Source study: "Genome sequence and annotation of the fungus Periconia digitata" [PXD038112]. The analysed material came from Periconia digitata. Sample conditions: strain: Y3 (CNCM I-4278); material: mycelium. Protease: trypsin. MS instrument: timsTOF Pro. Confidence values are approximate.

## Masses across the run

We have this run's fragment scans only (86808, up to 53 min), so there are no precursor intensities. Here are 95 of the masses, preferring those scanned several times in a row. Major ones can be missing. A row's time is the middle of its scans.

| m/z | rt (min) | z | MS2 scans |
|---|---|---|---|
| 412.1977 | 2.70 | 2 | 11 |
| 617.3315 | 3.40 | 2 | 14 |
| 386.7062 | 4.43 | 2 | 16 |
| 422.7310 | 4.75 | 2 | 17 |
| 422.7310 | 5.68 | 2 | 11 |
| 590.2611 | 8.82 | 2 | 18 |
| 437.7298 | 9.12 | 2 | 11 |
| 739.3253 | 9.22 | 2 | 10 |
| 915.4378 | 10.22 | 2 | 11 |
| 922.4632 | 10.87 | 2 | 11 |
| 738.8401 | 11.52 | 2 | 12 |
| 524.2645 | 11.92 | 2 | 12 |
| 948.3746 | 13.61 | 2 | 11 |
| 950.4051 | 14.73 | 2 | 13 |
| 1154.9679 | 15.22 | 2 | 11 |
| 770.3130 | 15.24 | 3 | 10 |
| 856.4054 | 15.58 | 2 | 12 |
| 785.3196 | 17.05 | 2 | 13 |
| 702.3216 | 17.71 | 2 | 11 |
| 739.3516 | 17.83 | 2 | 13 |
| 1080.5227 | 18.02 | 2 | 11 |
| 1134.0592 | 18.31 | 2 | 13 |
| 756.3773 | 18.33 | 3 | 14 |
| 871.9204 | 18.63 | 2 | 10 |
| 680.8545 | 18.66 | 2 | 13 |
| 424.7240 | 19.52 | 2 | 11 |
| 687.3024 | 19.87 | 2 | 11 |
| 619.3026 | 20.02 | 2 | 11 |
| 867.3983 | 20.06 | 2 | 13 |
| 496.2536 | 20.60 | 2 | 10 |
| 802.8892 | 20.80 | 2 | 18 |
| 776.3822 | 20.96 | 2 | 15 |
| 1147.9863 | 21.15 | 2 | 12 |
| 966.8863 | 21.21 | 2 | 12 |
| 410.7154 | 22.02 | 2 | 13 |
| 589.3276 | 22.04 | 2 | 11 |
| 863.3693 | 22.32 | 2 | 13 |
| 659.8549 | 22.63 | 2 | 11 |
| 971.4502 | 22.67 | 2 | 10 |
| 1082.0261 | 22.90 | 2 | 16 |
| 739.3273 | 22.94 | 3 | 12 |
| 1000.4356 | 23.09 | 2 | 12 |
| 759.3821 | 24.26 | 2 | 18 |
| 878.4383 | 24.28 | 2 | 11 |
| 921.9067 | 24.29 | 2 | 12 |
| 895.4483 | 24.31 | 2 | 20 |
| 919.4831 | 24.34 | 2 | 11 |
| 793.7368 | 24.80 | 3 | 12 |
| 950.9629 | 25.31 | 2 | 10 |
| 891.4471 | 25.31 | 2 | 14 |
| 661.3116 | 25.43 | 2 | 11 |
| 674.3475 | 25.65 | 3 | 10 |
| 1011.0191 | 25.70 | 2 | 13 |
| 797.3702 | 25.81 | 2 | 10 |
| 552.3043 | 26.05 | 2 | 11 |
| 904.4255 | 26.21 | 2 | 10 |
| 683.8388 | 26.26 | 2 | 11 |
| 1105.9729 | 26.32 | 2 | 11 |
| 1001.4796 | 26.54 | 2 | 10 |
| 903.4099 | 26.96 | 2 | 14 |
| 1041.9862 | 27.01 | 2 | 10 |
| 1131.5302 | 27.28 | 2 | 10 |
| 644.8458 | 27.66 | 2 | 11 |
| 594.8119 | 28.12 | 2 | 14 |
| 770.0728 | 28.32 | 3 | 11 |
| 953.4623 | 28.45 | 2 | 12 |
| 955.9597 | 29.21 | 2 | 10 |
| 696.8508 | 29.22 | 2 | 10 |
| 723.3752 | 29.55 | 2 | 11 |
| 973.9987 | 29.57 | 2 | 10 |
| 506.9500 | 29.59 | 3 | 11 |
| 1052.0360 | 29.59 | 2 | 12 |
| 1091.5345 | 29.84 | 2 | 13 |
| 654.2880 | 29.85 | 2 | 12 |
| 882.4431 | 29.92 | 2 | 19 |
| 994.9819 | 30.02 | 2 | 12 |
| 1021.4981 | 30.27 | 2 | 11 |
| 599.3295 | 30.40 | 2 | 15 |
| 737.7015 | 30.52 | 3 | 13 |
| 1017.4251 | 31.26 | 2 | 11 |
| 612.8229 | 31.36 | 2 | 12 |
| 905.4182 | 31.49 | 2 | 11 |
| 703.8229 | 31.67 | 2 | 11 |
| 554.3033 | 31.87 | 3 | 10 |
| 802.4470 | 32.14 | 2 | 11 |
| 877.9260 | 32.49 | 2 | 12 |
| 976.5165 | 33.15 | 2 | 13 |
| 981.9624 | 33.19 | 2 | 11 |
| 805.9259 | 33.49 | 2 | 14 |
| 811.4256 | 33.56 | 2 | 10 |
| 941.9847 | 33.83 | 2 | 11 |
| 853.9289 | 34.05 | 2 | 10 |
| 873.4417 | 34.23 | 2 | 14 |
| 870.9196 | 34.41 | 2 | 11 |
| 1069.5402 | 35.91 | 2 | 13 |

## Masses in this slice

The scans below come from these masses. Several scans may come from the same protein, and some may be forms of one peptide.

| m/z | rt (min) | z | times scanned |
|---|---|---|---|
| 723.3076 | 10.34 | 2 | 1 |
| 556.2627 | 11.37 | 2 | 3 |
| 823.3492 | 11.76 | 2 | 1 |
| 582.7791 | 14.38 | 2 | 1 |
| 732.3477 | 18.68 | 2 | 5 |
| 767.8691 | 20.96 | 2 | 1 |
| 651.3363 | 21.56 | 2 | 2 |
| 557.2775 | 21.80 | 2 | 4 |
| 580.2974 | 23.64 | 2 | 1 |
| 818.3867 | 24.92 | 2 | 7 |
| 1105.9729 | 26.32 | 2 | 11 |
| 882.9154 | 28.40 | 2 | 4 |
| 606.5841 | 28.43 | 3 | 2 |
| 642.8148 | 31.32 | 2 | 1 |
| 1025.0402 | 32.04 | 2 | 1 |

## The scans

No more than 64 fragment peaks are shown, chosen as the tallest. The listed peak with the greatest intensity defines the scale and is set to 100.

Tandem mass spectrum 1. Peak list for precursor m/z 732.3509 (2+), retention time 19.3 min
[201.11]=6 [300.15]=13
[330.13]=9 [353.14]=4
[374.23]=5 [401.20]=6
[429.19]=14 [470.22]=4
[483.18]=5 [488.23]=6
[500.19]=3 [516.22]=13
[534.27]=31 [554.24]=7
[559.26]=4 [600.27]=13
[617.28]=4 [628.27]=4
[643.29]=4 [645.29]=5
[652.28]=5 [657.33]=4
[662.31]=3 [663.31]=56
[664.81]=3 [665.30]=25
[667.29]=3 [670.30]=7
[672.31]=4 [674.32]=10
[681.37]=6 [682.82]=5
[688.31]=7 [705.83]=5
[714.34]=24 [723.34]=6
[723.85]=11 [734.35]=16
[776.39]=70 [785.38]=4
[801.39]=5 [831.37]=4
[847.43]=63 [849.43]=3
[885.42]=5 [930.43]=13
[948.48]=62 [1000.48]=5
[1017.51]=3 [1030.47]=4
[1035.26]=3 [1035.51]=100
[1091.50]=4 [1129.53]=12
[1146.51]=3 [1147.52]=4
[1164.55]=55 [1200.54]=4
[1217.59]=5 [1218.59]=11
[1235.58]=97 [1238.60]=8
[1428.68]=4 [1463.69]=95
Call: VEAESTALEC[+57.0215]NLK
Est. probability: 0.99
Could also be: none
Protein: Cell wall mannoprotein PIR1-like C-terminal domain-containing protein (PDIGIT_LOCUS14447, A0A9W4XRT4)
Peaks accounted for:
ion	m/z
int EAE	330.13
a(4)+	401.20
b(4)+	429.19
b(5)+	516.22
y(4)+	534.27
b(6)+	617.28
y(5)-H2O+	645.29
y(5)+	663.31
b(7)-H2O+	670.30
y(12)-NH3++	674.32
y(12)++	682.82
b(7)+	688.31
precursor-H2O++	723.34
precursor-NH3++	723.85
y(6)+	776.39
b(8)+	801.39
y(7)+	847.43
b(9)+	930.43
y(8)+	948.48
y(9)-H2O+	1017.51
y(9)+	1035.51
y(10)-NH3+	1147.52
y(10)+	1164.55
y(11)-H2O+	1217.59
y(11)+	1235.58
precursor+	1463.69

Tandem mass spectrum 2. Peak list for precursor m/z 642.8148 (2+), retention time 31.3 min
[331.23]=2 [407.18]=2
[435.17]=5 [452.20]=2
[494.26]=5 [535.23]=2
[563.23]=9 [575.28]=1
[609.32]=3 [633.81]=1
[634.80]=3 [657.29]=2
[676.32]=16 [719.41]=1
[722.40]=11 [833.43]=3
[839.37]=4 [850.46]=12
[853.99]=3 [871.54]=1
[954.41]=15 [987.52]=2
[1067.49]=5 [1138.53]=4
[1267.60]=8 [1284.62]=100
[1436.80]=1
Call: [-17.0265]-QWHQLYDIAK
Est. probability: 0.99
Could also be: none
Protein: DUF1772-domain-containing protein (PDIGIT_LOCUS6202, A0A9W4UBH4)
Peaks accounted for:
ion	m/z
y(3)+	331.23
a(3)+	407.18
b(3)+	435.17
int WHQ	452.20
y(8)++	494.26
a(4)+	535.23
b(4)+	563.23
y(5)+	609.32
precursor-H2O++	633.81
b(5)+	676.32
y(6)+	722.40
y(7)-NH3+	833.43
y(7)+	850.46
b(7)+	954.41
y(8)+	987.52
b(8)+	1067.49
b(9)+	1138.53
precursor+	1284.62

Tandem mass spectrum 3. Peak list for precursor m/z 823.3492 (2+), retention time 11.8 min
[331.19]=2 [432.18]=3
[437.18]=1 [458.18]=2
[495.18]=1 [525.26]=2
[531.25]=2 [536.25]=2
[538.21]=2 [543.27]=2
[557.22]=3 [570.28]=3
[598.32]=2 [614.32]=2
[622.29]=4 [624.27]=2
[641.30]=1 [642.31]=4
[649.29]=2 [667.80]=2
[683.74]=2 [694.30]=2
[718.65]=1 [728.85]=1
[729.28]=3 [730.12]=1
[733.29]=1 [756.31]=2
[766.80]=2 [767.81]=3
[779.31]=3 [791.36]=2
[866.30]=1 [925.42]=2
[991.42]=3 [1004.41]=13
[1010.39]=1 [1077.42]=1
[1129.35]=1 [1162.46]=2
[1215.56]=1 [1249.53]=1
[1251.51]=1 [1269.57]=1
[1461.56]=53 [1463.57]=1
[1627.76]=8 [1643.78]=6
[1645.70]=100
Call: IAPDSSAPEGC[+57.0215]DDSPK
Est. probability: 0.85
Could also be: none
Protein: Cell wall mannoprotein PIR1-like C-terminal domain-containing protein (PDIGIT_LOCUS14447, A0A9W4XRT4)
Peaks accounted for:
ion	m/z
y(3)+	331.19
int PDSSA	458.18
y(10)++	538.21
b(7)+	642.31
y(15)++	766.80
b(10)+	925.42
y(9)+	1004.41
y(11)+	1162.46
y(14)+	1461.56

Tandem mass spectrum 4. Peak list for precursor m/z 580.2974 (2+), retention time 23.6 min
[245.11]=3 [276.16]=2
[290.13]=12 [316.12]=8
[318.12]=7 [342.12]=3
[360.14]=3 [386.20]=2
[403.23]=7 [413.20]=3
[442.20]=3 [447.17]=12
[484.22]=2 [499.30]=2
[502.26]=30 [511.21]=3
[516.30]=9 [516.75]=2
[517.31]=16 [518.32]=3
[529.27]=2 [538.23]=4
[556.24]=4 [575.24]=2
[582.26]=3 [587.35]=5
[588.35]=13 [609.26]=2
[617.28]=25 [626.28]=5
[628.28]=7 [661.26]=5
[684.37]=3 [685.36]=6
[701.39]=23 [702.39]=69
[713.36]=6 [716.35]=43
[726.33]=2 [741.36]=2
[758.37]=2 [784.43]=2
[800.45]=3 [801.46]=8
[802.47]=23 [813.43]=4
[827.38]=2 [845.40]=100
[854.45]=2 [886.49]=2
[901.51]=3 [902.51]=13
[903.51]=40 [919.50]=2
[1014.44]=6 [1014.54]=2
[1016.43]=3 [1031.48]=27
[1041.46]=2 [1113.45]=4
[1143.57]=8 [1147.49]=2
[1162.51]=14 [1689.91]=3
Call: EETVNALIDR
Est. probability: 0.90
Could also be: none
Protein: DUF1772-domain-containing protein (PDIGIT_LOCUS6202, A0A9W4UBH4)
Peaks accounted for:
ion	m/z
b(3)-H2O+	342.12
b(3)+	360.14
y(3)-NH3+	386.20
y(3)+	403.23
y(4)+	516.30
y(5)+	587.35
b(6)-H2O+	626.28
y(6)-NH3+	684.37
y(6)+	701.39
y(7)+	800.45
y(8)+	901.51

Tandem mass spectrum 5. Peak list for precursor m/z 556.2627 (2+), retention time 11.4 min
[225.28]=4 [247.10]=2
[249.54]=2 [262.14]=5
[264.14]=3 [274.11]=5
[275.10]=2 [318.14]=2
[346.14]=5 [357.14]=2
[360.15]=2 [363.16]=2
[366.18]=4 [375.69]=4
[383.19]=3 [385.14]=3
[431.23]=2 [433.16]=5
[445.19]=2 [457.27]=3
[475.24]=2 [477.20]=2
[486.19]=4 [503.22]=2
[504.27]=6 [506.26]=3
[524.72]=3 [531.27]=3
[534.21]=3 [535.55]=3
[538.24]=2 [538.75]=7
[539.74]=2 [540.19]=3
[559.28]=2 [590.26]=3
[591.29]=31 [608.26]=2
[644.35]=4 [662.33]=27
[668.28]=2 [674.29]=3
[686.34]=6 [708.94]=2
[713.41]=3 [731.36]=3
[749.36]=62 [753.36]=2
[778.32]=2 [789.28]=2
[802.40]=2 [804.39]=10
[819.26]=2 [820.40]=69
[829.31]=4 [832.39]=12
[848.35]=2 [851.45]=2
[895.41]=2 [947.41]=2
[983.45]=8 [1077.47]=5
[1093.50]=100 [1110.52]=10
Call: QYASASLEDK
Est. probability: 0.99
Could also be: none
Protein: DUF1772-domain-containing protein (PDIGIT_LOCUS6202, A0A9W4UBH4)
Peaks accounted for:
ion	m/z
y(2)+	262.14
a(2)+	264.14
b(2)-H2O+	274.11
b(2)-NH3+	275.10
b(3)-NH3+	346.14
b(3)+	363.16
y(7)-H2O++	366.18
int SLED	445.19
b(5)-H2O+	503.22
y(4)+	504.27
b(6)-H2O+	590.26
y(5)+	591.29
b(6)+	608.26
y(6)+	662.33
y(7)-H2O+	731.36
y(7)+	749.36
y(8)-H2O+	802.40
y(8)+	820.40
b(8)-H2O+	832.39
b(9)-H2O+	947.41
y(9)+	983.45

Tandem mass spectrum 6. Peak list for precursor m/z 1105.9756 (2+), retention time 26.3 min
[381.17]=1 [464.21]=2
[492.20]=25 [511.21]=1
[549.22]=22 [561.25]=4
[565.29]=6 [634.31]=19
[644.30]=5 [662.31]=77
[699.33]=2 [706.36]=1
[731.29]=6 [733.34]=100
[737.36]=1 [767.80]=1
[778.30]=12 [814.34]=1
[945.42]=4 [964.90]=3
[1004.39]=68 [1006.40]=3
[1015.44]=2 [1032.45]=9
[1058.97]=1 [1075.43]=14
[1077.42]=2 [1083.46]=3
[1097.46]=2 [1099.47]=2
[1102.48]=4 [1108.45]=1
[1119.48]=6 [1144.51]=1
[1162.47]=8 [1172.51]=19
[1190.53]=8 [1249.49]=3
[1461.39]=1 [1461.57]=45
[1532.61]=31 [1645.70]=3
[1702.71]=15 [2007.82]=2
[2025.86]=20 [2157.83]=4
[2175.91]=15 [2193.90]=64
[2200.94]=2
Relative to scan 3, this peptide measures about 565.25 Da heavier. Shared peaks include that scan's y(9)+, y(11)+ and y(14)+.
Call: QGPPEGIAPDSSAPEGC[+57.0215]DDSPK
Est. probability: 0.99
Could also be: none
Protein: Cell wall mannoprotein PIR1-like C-terminal domain-containing protein (PDIGIT_LOCUS14447, A0A9W4XRT4)
Peaks accounted for:
ion	m/z
int GPPE	381.17
b(5)-NH3+	492.20
b(6)-NH3+	549.22
y(5)+	561.25
int PPEGIA	565.29
b(7)-NH3+	662.31
y(14)++	731.29
b(8)-NH3+	733.34
y(7)+	778.30
y(16)-H2O++	814.34
b(10)-NH3+	945.42
y(19)++	964.90
y(9)+	1004.39
b(11)-NH3+	1032.45
y(10)+	1075.43
precursor-NH3++	1097.46
b(12)-NH3+	1119.48
y(11)+	1162.47
b(13)-NH3+	1190.53
y(12)+	1249.49
y(14)+	1461.57
y(15)+	1532.61
y(16)+	1645.70
y(17)+	1702.71
y(20)-H2O+	2007.82
y(20)+	2025.86

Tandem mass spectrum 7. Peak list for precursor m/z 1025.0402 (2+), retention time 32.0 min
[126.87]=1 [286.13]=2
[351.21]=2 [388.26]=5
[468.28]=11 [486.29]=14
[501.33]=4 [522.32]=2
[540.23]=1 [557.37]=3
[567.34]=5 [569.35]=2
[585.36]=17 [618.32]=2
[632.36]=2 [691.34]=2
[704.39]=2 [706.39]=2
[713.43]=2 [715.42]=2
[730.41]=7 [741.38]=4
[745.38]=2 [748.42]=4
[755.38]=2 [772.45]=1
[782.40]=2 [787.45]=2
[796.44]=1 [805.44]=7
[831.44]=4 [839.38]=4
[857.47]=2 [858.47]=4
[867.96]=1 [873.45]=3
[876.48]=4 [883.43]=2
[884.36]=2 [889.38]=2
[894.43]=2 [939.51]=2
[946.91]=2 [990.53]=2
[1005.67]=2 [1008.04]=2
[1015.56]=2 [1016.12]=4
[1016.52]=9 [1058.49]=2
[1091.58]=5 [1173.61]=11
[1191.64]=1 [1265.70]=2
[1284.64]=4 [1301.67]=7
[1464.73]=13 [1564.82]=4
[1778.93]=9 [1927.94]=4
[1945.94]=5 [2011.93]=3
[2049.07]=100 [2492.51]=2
Call: TAVTIVYGANTDQDVLLQK
Est. probability: 0.99
Could also be: none
Protein: NADH-cytochrome b5 reductase (PDIGIT_LOCUS14367, A0A9W4UTF8)
Peaks accounted for:
ion	m/z
y(3)+	388.26
b(5)-H2O+	468.28
b(5)+	486.29
y(4)+	501.33
a(6)+	557.37
b(6)-H2O+	567.34
b(6)+	585.36
y(6)+	715.42
b(7)-H2O+	730.41
b(7)+	748.42
y(14)++	782.40
b(8)-H2O+	787.45
b(8)+	805.44
b(9)-H2O+	858.47
b(9)+	876.48
b(10)+	990.53
precursor-NH3++	1016.52
b(11)+	1091.58
y(10)+	1173.61
y(12)-NH3+	1284.64
y(12)+	1301.67
y(13)+	1464.73

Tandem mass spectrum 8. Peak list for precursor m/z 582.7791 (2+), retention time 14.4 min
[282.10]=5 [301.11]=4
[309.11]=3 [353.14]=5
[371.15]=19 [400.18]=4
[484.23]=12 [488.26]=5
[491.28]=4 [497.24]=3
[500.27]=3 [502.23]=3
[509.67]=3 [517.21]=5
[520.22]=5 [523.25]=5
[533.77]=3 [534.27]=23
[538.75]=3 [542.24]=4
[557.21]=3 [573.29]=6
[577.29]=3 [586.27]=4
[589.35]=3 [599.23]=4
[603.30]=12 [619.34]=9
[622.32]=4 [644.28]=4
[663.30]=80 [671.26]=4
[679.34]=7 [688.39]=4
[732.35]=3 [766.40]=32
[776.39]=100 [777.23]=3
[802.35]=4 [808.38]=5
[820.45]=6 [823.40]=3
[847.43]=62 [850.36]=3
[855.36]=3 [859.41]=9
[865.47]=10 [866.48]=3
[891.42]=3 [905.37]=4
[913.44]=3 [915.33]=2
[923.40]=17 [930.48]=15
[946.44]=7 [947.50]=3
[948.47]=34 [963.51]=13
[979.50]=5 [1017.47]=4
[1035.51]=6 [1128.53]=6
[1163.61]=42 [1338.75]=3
Relative to scan 1, the neutral mass is about 299.14 Da lighter. Recurring here: scan 1's y(4)+, y(5)+, y(6)+, y(7)+, y(8)+ and y(9)+.
Call: ESTALEC[+57.0215]NLK
Est. probability: 0.99
Could also be: none
Protein: Cell wall mannoprotein PIR1-like C-terminal domain-containing protein (PDIGIT_LOCUS14447, A0A9W4XRT4)
Peaks accounted for:
ion	m/z
b(4)-H2O+	371.15
b(5)-H2O+	484.23
y(4)+	534.27
y(5)+	663.30
y(6)+	776.39
y(7)+	847.43
b(8)+	905.37
y(8)-H2O+	930.48
y(8)+	948.47
y(9)+	1035.51

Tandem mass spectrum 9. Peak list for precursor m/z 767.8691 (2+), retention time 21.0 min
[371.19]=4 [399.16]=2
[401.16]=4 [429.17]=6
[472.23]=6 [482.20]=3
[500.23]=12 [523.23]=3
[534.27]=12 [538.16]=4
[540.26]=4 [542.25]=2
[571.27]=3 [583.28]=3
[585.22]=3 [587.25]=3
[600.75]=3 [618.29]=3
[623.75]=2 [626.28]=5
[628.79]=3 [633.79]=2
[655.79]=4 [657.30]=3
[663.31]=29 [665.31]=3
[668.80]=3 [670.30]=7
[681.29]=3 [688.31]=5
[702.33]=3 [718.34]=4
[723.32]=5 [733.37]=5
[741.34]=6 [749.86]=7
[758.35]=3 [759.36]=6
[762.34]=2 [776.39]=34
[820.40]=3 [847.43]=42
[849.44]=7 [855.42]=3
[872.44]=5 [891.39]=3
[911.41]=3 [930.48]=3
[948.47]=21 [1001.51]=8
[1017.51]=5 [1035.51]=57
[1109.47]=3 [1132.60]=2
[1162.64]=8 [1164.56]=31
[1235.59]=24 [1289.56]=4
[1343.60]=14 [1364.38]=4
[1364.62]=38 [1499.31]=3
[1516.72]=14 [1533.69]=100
Relative to scan 1, this peptide measures about 71.04 Da heavier. Recurring here: scan 1's y(4)+, y(5)+, y(6)+, y(7)+, y(8)+, y(9)+, y(10)+ and y(11)+. Moved by the same mass: that scan's b(4)+ to 500.23 (b(5)+ here), b(6)+ to 688.31 (b(7)+ here), b(7)+ to 759.36 (b(8)+ here), b(8)+ to 872.44 (b(9)+ here).
Call: AVEAESTALEC[+57.0215]NLK
Est. probability: 0.99
Could also be: none
Protein: Cell wall mannoprotein PIR1-like C-terminal domain-containing protein (PDIGIT_LOCUS14447, A0A9W4XRT4)
Peaks accounted for:
ion	m/z
b(4)+	371.19
b(5)+	500.23
y(4)+	534.27
y(11)++	618.29
y(5)+	663.31
b(7)-H2O+	670.30
b(7)+	688.31
b(8)-H2O+	741.34
b(8)+	759.36
y(6)+	776.39
y(7)+	847.43
b(9)+	872.44
y(8)-H2O+	930.48
y(8)+	948.47
y(9)-H2O+	1017.51
y(9)+	1035.51
y(10)+	1164.56
y(11)+	1235.59
y(12)+	1364.62

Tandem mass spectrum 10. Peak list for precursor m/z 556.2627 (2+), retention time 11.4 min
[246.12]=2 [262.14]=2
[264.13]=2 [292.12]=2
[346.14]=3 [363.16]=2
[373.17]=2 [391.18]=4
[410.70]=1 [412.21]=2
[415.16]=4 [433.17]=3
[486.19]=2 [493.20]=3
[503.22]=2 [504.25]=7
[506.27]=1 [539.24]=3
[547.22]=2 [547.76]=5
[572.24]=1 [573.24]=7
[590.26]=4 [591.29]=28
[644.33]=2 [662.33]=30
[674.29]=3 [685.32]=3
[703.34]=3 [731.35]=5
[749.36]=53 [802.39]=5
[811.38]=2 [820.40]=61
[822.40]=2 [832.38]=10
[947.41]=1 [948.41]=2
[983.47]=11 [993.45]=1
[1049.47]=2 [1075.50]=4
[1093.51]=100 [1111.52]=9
The same precursor as scan 5 and at about the same time. Recurring here: scan 5's y(2)+, y(6)+, y(7)+, y(8)+ and y(9)+.
Call: QYASASLEDK
Est. probability: 0.99
Could also be: none
Protein: DUF1772-domain-containing protein (PDIGIT_LOCUS6202, A0A9W4UBH4)
Peaks accounted for:
ion	m/z
y(2)+	262.14
b(3)-NH3+	346.14
y(3)-H2O+	373.17
y(3)+	391.18
b(4)-NH3+	433.17
b(5)-H2O+	503.22
b(6)-H2O+	590.26
y(6)+	662.33
b(7)-H2O+	703.34
y(7)-H2O+	731.35
y(7)+	749.36
y(8)-H2O+	802.39
y(8)+	820.40
b(8)-H2O+	832.38
b(9)-H2O+	947.41
y(9)+	983.47
precursor+	1111.52

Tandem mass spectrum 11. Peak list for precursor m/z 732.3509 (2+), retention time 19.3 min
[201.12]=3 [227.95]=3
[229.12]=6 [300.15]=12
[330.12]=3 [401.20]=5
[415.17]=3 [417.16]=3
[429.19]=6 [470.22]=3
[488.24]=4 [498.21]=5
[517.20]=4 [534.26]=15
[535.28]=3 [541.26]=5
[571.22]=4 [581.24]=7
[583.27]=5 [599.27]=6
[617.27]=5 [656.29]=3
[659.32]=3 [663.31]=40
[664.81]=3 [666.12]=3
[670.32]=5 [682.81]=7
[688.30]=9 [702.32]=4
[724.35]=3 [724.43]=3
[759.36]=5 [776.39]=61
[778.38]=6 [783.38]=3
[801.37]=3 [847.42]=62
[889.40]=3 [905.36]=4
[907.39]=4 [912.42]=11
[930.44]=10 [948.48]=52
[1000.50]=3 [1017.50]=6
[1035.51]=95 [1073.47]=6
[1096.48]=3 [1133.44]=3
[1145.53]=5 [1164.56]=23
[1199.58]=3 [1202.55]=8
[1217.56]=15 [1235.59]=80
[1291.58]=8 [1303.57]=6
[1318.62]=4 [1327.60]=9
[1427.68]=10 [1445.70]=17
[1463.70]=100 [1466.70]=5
Same precursor as scan 1 and at about the same time. Recurring here: scan 1's y(5)+, y(6)+, y(7)+, y(8)+, y(9)+, y(10)+, y(11)+ and y(12)++.
Call: VEAESTALEC[+57.0215]NLK
Est. probability: 0.99
Could also be: none
Protein: Cell wall mannoprotein PIR1-like C-terminal domain-containing protein (PDIGIT_LOCUS14447, A0A9W4XRT4)
Peaks accounted for:
ion	m/z
a(2)+	201.12
b(2)+	229.12
b(3)+	300.15
a(4)+	401.20
int EAES	417.16
b(4)+	429.19
b(5)-H2O+	498.21
int LEC[+57.0215]N	517.20
y(4)+	534.26
b(6)-H2O+	599.27
b(6)+	617.27
y(5)+	663.31
b(7)-H2O+	670.32
y(12)++	682.81
b(7)+	688.30
y(6)-NH3+	759.36
y(6)+	776.39
b(8)-H2O+	783.38
y(7)+	847.42
b(9)-H2O+	912.42
b(9)+	930.44
y(8)+	948.48
y(9)-H2O+	1017.50
y(9)+	1035.51
y(10)+	1164.56
y(11)-H2O+	1217.56
y(11)+	1235.59
precursor+	1463.70

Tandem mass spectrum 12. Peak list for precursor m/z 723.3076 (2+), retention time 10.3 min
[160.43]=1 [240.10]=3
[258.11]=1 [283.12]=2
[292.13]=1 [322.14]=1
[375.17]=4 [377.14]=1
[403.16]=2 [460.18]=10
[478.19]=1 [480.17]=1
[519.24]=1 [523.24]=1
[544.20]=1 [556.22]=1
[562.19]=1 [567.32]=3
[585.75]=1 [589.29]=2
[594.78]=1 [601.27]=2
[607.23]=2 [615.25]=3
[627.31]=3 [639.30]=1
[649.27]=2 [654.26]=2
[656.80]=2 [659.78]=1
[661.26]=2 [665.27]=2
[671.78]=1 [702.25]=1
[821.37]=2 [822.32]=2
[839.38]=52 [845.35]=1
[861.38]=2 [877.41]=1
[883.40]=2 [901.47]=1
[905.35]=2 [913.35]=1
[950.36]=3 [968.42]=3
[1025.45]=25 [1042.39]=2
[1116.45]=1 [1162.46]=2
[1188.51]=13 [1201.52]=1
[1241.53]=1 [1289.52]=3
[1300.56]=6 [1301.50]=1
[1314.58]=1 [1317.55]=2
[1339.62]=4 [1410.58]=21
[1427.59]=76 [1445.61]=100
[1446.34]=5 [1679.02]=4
Call: EQYGEPDEVDHK
Est. probability: 0.99
Could also be: none
Protein: ATPase synthesis protein 25 (PDIGIT_LOCUS15502, A0A9W4UW63)
Peaks accounted for:
ion	m/z
b(2)-H2O+	240.10
b(2)+	258.11
b(3)-H2O+	403.16
b(4)-H2O+	460.18
b(4)+	478.19
int PDEVD	556.22
y(10)-H2O++	585.75
b(5)+	607.23
y(5)+	627.31
y(7)-H2O+	821.37
y(7)+	839.38
y(8)+	968.42
y(9)+	1025.45
b(10)+	1162.46
y(10)+	1188.51
precursor+	1445.61

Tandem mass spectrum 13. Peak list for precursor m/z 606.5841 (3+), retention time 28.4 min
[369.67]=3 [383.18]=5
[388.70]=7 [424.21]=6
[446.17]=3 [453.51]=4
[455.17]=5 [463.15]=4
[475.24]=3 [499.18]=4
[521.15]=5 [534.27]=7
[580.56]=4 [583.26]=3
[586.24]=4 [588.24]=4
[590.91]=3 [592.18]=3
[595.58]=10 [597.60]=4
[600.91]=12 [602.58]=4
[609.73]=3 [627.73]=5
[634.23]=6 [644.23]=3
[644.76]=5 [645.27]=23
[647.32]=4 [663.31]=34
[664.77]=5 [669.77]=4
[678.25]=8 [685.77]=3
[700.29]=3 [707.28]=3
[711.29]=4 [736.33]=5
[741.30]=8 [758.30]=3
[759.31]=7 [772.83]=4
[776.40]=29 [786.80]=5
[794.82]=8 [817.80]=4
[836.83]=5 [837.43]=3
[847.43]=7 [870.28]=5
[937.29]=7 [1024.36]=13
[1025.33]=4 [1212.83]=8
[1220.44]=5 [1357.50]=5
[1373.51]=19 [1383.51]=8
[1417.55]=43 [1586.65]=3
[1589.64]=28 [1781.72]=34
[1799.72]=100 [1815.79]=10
Call: ETAVEAESTALEC[+57.0215]NLK with an iron(III) ion in place of three protons (+52.911 Da) (unlocalised)
Est. probability: 0.40
Could also be: none
Protein: Cell wall mannoprotein PIR1-like C-terminal domain-containing protein (PDIGIT_LOCUS14447, A0A9W4XRT4), if the peptide is right
Peaks accounted for:
ion	m/z
b(4)-H2O+	383.18
y(6)++	388.70
y(7)++	424.21
y(4)+	534.27
b(6)-H2O+	583.26
precursor-NH3+++	600.91
y(11)++	644.76
y(5)+	663.31
y(12)-H2O++	700.29
y(6)+	776.40
y(7)+	847.43
b(8)+	870.28
b(10)-H2O+	1024.36
y(12)+	1417.55

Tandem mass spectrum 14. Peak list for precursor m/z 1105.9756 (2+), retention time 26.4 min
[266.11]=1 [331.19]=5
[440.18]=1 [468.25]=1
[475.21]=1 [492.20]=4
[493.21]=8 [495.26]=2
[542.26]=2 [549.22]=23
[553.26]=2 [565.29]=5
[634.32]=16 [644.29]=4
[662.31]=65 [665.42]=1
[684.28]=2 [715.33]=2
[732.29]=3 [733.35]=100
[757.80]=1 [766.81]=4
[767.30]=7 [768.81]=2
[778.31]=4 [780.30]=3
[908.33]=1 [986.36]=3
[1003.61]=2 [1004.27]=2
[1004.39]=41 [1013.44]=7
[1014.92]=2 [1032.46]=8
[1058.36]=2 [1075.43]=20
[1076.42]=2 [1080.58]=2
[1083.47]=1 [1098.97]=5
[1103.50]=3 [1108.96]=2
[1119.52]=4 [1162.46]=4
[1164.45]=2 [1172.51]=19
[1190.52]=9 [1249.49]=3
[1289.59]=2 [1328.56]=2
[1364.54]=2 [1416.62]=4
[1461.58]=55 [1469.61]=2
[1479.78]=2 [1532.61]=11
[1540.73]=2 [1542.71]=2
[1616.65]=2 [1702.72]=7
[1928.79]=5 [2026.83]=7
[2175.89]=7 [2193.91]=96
The same precursor as scan 6 and at about the same time. Shared peaks include that scan's y(7)+, y(9)+, y(10)+, y(11)+, y(12)+, y(14)+, y(15)+ and y(17)+.
Call: QGPPEGIAPDSSAPEGC[+57.0215]DDSPK
Est. probability: 0.99
Could also be: none
Protein: Cell wall mannoprotein PIR1-like C-terminal domain-containing protein (PDIGIT_LOCUS14447, A0A9W4XRT4)
Peaks accounted for:
ion	m/z
b(3)-NH3+	266.11
b(5)-NH3+	492.20
b(6)-NH3+	549.22
int PPEGIA	565.29
b(7)-NH3+	662.31
b(8)-NH3+	733.35
y(15)-H2O++	757.80
y(15)++	766.81
y(7)+	778.31
y(9)+	1004.39
y(20)++	1013.44
b(11)-NH3+	1032.46
y(10)+	1075.43
y(11)+	1162.46
b(13)-NH3+	1190.52
y(12)+	1249.49
y(13)+	1364.54
b(15)-NH3+	1416.62
y(14)+	1461.58
y(15)+	1532.61
y(17)+	1702.72
y(19)+	1928.79

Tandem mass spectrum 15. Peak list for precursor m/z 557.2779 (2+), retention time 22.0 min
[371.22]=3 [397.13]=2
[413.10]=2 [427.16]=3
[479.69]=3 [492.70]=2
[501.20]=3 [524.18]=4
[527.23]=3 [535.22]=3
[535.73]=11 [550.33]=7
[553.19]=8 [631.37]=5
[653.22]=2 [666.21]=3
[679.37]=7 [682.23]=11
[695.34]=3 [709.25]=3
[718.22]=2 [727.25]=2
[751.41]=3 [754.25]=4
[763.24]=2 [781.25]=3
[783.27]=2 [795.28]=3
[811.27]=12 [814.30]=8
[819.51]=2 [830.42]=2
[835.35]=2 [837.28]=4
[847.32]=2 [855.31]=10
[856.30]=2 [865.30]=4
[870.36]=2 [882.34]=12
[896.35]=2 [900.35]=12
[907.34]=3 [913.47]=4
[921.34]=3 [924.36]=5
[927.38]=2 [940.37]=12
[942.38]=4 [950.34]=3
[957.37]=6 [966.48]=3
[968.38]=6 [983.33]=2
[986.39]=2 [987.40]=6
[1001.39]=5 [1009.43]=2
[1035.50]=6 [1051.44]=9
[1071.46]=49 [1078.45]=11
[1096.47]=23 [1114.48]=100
Call: EAYAEVIYR
Est. probability: 0.50
Could also be: none
Protein: Ribonuclease H1 N-terminal domain-containing protein (PDIGIT_LOCUS43, A0A9W4U1A3), if the peptide is right
Peaks accounted for:
ion	m/z
y(4)+	550.33
y(5)+	679.37
y(7)+	913.47

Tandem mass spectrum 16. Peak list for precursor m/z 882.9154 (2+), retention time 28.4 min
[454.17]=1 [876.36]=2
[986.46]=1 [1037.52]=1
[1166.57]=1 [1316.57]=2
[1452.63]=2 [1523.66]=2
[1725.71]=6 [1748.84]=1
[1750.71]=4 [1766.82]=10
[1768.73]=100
Call: ETAVEAESTALEC[+57.0215]NLK
Est. probability: 0.60
Could also be: none
Protein: Cell wall mannoprotein PIR1-like C-terminal domain-containing protein (PDIGIT_LOCUS14447, A0A9W4XRT4), if the peptide is right
Peaks accounted for: none

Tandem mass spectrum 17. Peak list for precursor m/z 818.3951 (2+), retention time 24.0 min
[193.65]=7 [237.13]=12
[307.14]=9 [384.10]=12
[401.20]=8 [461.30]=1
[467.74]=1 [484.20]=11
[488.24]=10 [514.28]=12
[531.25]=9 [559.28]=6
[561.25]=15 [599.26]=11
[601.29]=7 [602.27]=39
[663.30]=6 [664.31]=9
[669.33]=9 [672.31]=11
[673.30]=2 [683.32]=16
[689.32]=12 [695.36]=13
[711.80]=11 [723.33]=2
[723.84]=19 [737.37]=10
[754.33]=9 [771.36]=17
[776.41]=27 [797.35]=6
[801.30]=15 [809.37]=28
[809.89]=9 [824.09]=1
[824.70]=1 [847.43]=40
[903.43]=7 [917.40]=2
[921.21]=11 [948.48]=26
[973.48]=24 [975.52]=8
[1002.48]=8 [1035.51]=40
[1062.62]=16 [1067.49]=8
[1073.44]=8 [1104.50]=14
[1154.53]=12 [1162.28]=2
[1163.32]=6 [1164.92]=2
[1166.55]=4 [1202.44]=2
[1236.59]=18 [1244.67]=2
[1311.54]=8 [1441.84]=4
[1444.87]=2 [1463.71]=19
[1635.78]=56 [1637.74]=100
Relative to scan 9, the neutral mass is about 101.05 Da heavier. Shared peaks include scan 9's y(5)+, y(6)+, y(7)+, y(8)+ and y(9)+. Shifted by that mass: scan 9's b(5)+ to 601.29 (b(6)+ here), b(9)+ to 973.48 (b(10)+ here).
Call: TAVEAESTALEC[+57.0215]NLK
Est. probability: 0.99
Could also be: none
Protein: Cell wall mannoprotein PIR1-like C-terminal domain-containing protein (PDIGIT_LOCUS14447, A0A9W4XRT4)
Peaks accounted for:
ion	m/z
b(4)+	401.20
b(6)+	601.29
y(5)+	663.30
y(13)-NH3++	723.84
b(8)-H2O+	771.36
y(6)+	776.41
precursor-NH3++	809.89
y(7)+	847.43
y(8)+	948.48
b(10)+	973.48
y(9)+	1035.51
y(13)+	1463.71

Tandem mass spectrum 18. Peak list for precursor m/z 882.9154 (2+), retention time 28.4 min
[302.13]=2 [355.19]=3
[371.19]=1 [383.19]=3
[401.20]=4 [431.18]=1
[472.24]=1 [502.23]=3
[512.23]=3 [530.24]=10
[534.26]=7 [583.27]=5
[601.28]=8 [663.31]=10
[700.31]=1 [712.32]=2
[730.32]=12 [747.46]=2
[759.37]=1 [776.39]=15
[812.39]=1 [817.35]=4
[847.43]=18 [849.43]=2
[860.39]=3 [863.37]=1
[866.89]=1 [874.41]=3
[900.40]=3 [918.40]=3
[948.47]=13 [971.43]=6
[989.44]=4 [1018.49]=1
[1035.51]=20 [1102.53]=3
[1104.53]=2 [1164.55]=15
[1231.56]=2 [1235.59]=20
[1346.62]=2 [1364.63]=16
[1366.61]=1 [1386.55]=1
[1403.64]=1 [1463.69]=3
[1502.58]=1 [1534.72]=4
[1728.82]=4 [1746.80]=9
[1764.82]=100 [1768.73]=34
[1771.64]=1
Compared with scan 17, the neutral mass is about 129.04 Da heavier. The peaks in common include that scan's y(5)+, y(6)+, y(7)+, y(8)+, y(9)+ and y(13)+. Shifted by that mass: scan 17's b(4)+ to 530.24 (b(5)+ here), b(6)+ to 730.32 (b(7)+ here), b(10)+ to 1102.53 (b(11)+ here).
Call: ETAVEAESTALEC[+57.0215]NLK
Est. probability: 0.99
Could also be: none
Protein: Cell wall mannoprotein PIR1-like C-terminal domain-containing protein (PDIGIT_LOCUS14447, A0A9W4XRT4)
Peaks accounted for:
ion	m/z
b(3)+	302.13
b(4)-H2O+	383.19
b(4)+	401.20
b(5)-H2O+	512.23
b(5)+	530.24
y(4)+	534.26
b(6)-H2O+	583.27
b(6)+	601.28
y(5)+	663.31
b(7)-H2O+	712.32
b(7)+	730.32
y(6)-NH3+	759.37
y(6)+	776.39
b(8)+	817.35
y(7)+	847.43
precursor-NH3++	874.41
b(9)+	918.40
y(8)+	948.47
b(10)-H2O+	971.43
b(10)+	989.44
y(9)-NH3+	1018.49
y(9)+	1035.51
b(11)+	1102.53
y(10)+	1164.55
b(12)+	1231.56
y(11)+	1235.59
y(12)-H2O+	1346.62
y(12)+	1364.63
y(13)+	1463.69
y(14)+	1534.72
precursor+	1764.82

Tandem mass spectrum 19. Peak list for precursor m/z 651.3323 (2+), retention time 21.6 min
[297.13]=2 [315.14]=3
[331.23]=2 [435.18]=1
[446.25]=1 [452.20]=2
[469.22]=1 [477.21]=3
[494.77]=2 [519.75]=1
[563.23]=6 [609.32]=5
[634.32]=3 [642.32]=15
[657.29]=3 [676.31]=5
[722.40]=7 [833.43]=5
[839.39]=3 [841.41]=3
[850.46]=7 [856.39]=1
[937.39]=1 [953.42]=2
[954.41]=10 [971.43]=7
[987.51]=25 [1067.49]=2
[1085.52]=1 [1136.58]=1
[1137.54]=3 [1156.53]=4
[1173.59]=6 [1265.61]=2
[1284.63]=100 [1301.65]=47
Against scan 2, the neutral mass is about 17.04 Da heavier. The peaks in common include scan 2's y(3)+, y(5)+, y(6)+, y(7)+ and y(8)+. Moved by the same mass: that scan's b(3)+ to 452.20, b(7)+ to 971.43.
Call: QWHQLYDIAK
Est. probability: 0.99
Could also be: none
Protein: DUF1772-domain-containing protein (PDIGIT_LOCUS6202, A0A9W4UBH4)
Peaks accounted for:
ion	m/z
b(2)-H2O+	297.13
b(2)+	315.14
y(3)+	331.23
b(3)-NH3+	435.18
y(4)+	446.25
b(3)+	452.20
b(7)-H2O++	477.21
b(4)-NH3+	563.23
y(5)+	609.32
precursor-H2O++	642.32
b(5)-NH3+	676.31
y(6)+	722.40
y(7)-NH3+	833.43
b(6)-NH3+	839.39
y(7)+	850.46
b(6)+	856.39
b(7)-H2O+	953.42
b(7)-NH3+	954.41
b(7)+	971.43
y(8)+	987.51
b(8)-NH3+	1067.49
b(9)-H2O+	1137.54
y(9)+	1173.59
precursor+	1301.65

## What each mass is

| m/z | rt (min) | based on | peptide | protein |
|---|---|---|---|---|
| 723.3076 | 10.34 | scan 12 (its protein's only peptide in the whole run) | EQYGEPDEVDHK | ATPase synthesis protein 25 (A0A9W4UW63) (rests on one peptide) |
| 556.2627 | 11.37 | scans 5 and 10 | QYASASLEDK | DUF1772-domain-containing protein (A0A9W4UBH4) |
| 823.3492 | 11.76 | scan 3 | IAPDSSAPEGC[+57.0215]DDSPK | Cell wall mannoprotein PIR1-like C-terminal domain-containing protein (A0A9W4XRT4) |
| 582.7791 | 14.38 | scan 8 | ESTALEC[+57.0215]NLK | Cell wall mannoprotein PIR1-like C-terminal domain-containing protein (A0A9W4XRT4) |
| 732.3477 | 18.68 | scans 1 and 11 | VEAESTALEC[+57.0215]NLK | Cell wall mannoprotein PIR1-like C-terminal domain-containing protein (A0A9W4XRT4) |
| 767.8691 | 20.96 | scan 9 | AVEAESTALEC[+57.0215]NLK | Cell wall mannoprotein PIR1-like C-terminal domain-containing protein (A0A9W4XRT4) |
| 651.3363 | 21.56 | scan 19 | QWHQLYDIAK | DUF1772-domain-containing protein (A0A9W4UBH4) |
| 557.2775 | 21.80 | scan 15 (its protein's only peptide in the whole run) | EAYAEVIYR (uncertain) | Ribonuclease H1 N-terminal domain-containing protein (A0A9W4U1A3), if the peptide is right (rests on one peptide) |
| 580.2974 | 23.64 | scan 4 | EETVNALIDR | DUF1772-domain-containing protein (A0A9W4UBH4) |
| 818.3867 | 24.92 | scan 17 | TAVEAESTALEC[+57.0215]NLK | Cell wall mannoprotein PIR1-like C-terminal domain-containing protein (A0A9W4XRT4) |
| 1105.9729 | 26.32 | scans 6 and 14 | QGPPEGIAPDSSAPEGC[+57.0215]DDSPK | Cell wall mannoprotein PIR1-like C-terminal domain-containing protein (A0A9W4XRT4) |
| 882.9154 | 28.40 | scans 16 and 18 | ETAVEAESTALEC[+57.0215]NLK | Cell wall mannoprotein PIR1-like C-terminal domain-containing protein (A0A9W4XRT4) |
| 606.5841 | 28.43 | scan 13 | ETAVEAESTALEC[+57.0215]NLK plus an iron(III) ion in place of three protons (+52.911 Da), site not determined (only a guess) | Cell wall mannoprotein PIR1-like C-terminal domain-containing protein (A0A9W4XRT4), if the peptide is right |
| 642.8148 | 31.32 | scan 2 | [-17.0265]-QWHQLYDIAK | DUF1772-domain-containing protein (A0A9W4UBH4) |
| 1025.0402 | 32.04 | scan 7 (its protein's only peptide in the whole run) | TAVTIVYGANTDQDVLLQK | NADH-cytochrome b5 reductase (A0A9W4UTF8) (rests on one peptide) |

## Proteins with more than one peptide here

- Scans 1, 3, 6, 8, 9, 11, 14, 17 and 18: 7 peptides of Cell wall mannoprotein PIR1-like C-terminal domain-containing protein (PDIGIT_LOCUS14447, A0A9W4XRT4). These scans cover residues 20-41 and 57-72 of its 263 residues. Scans 13 and 16 may belong here too.
- Scans 2, 4, 5, 10 and 19: 3 peptides of DUF1772-domain-containing protein (PDIGIT_LOCUS6202, A0A9W4UBH4). These scans cover residues 51-60, 122-131 and 140-149 of its 174 residues.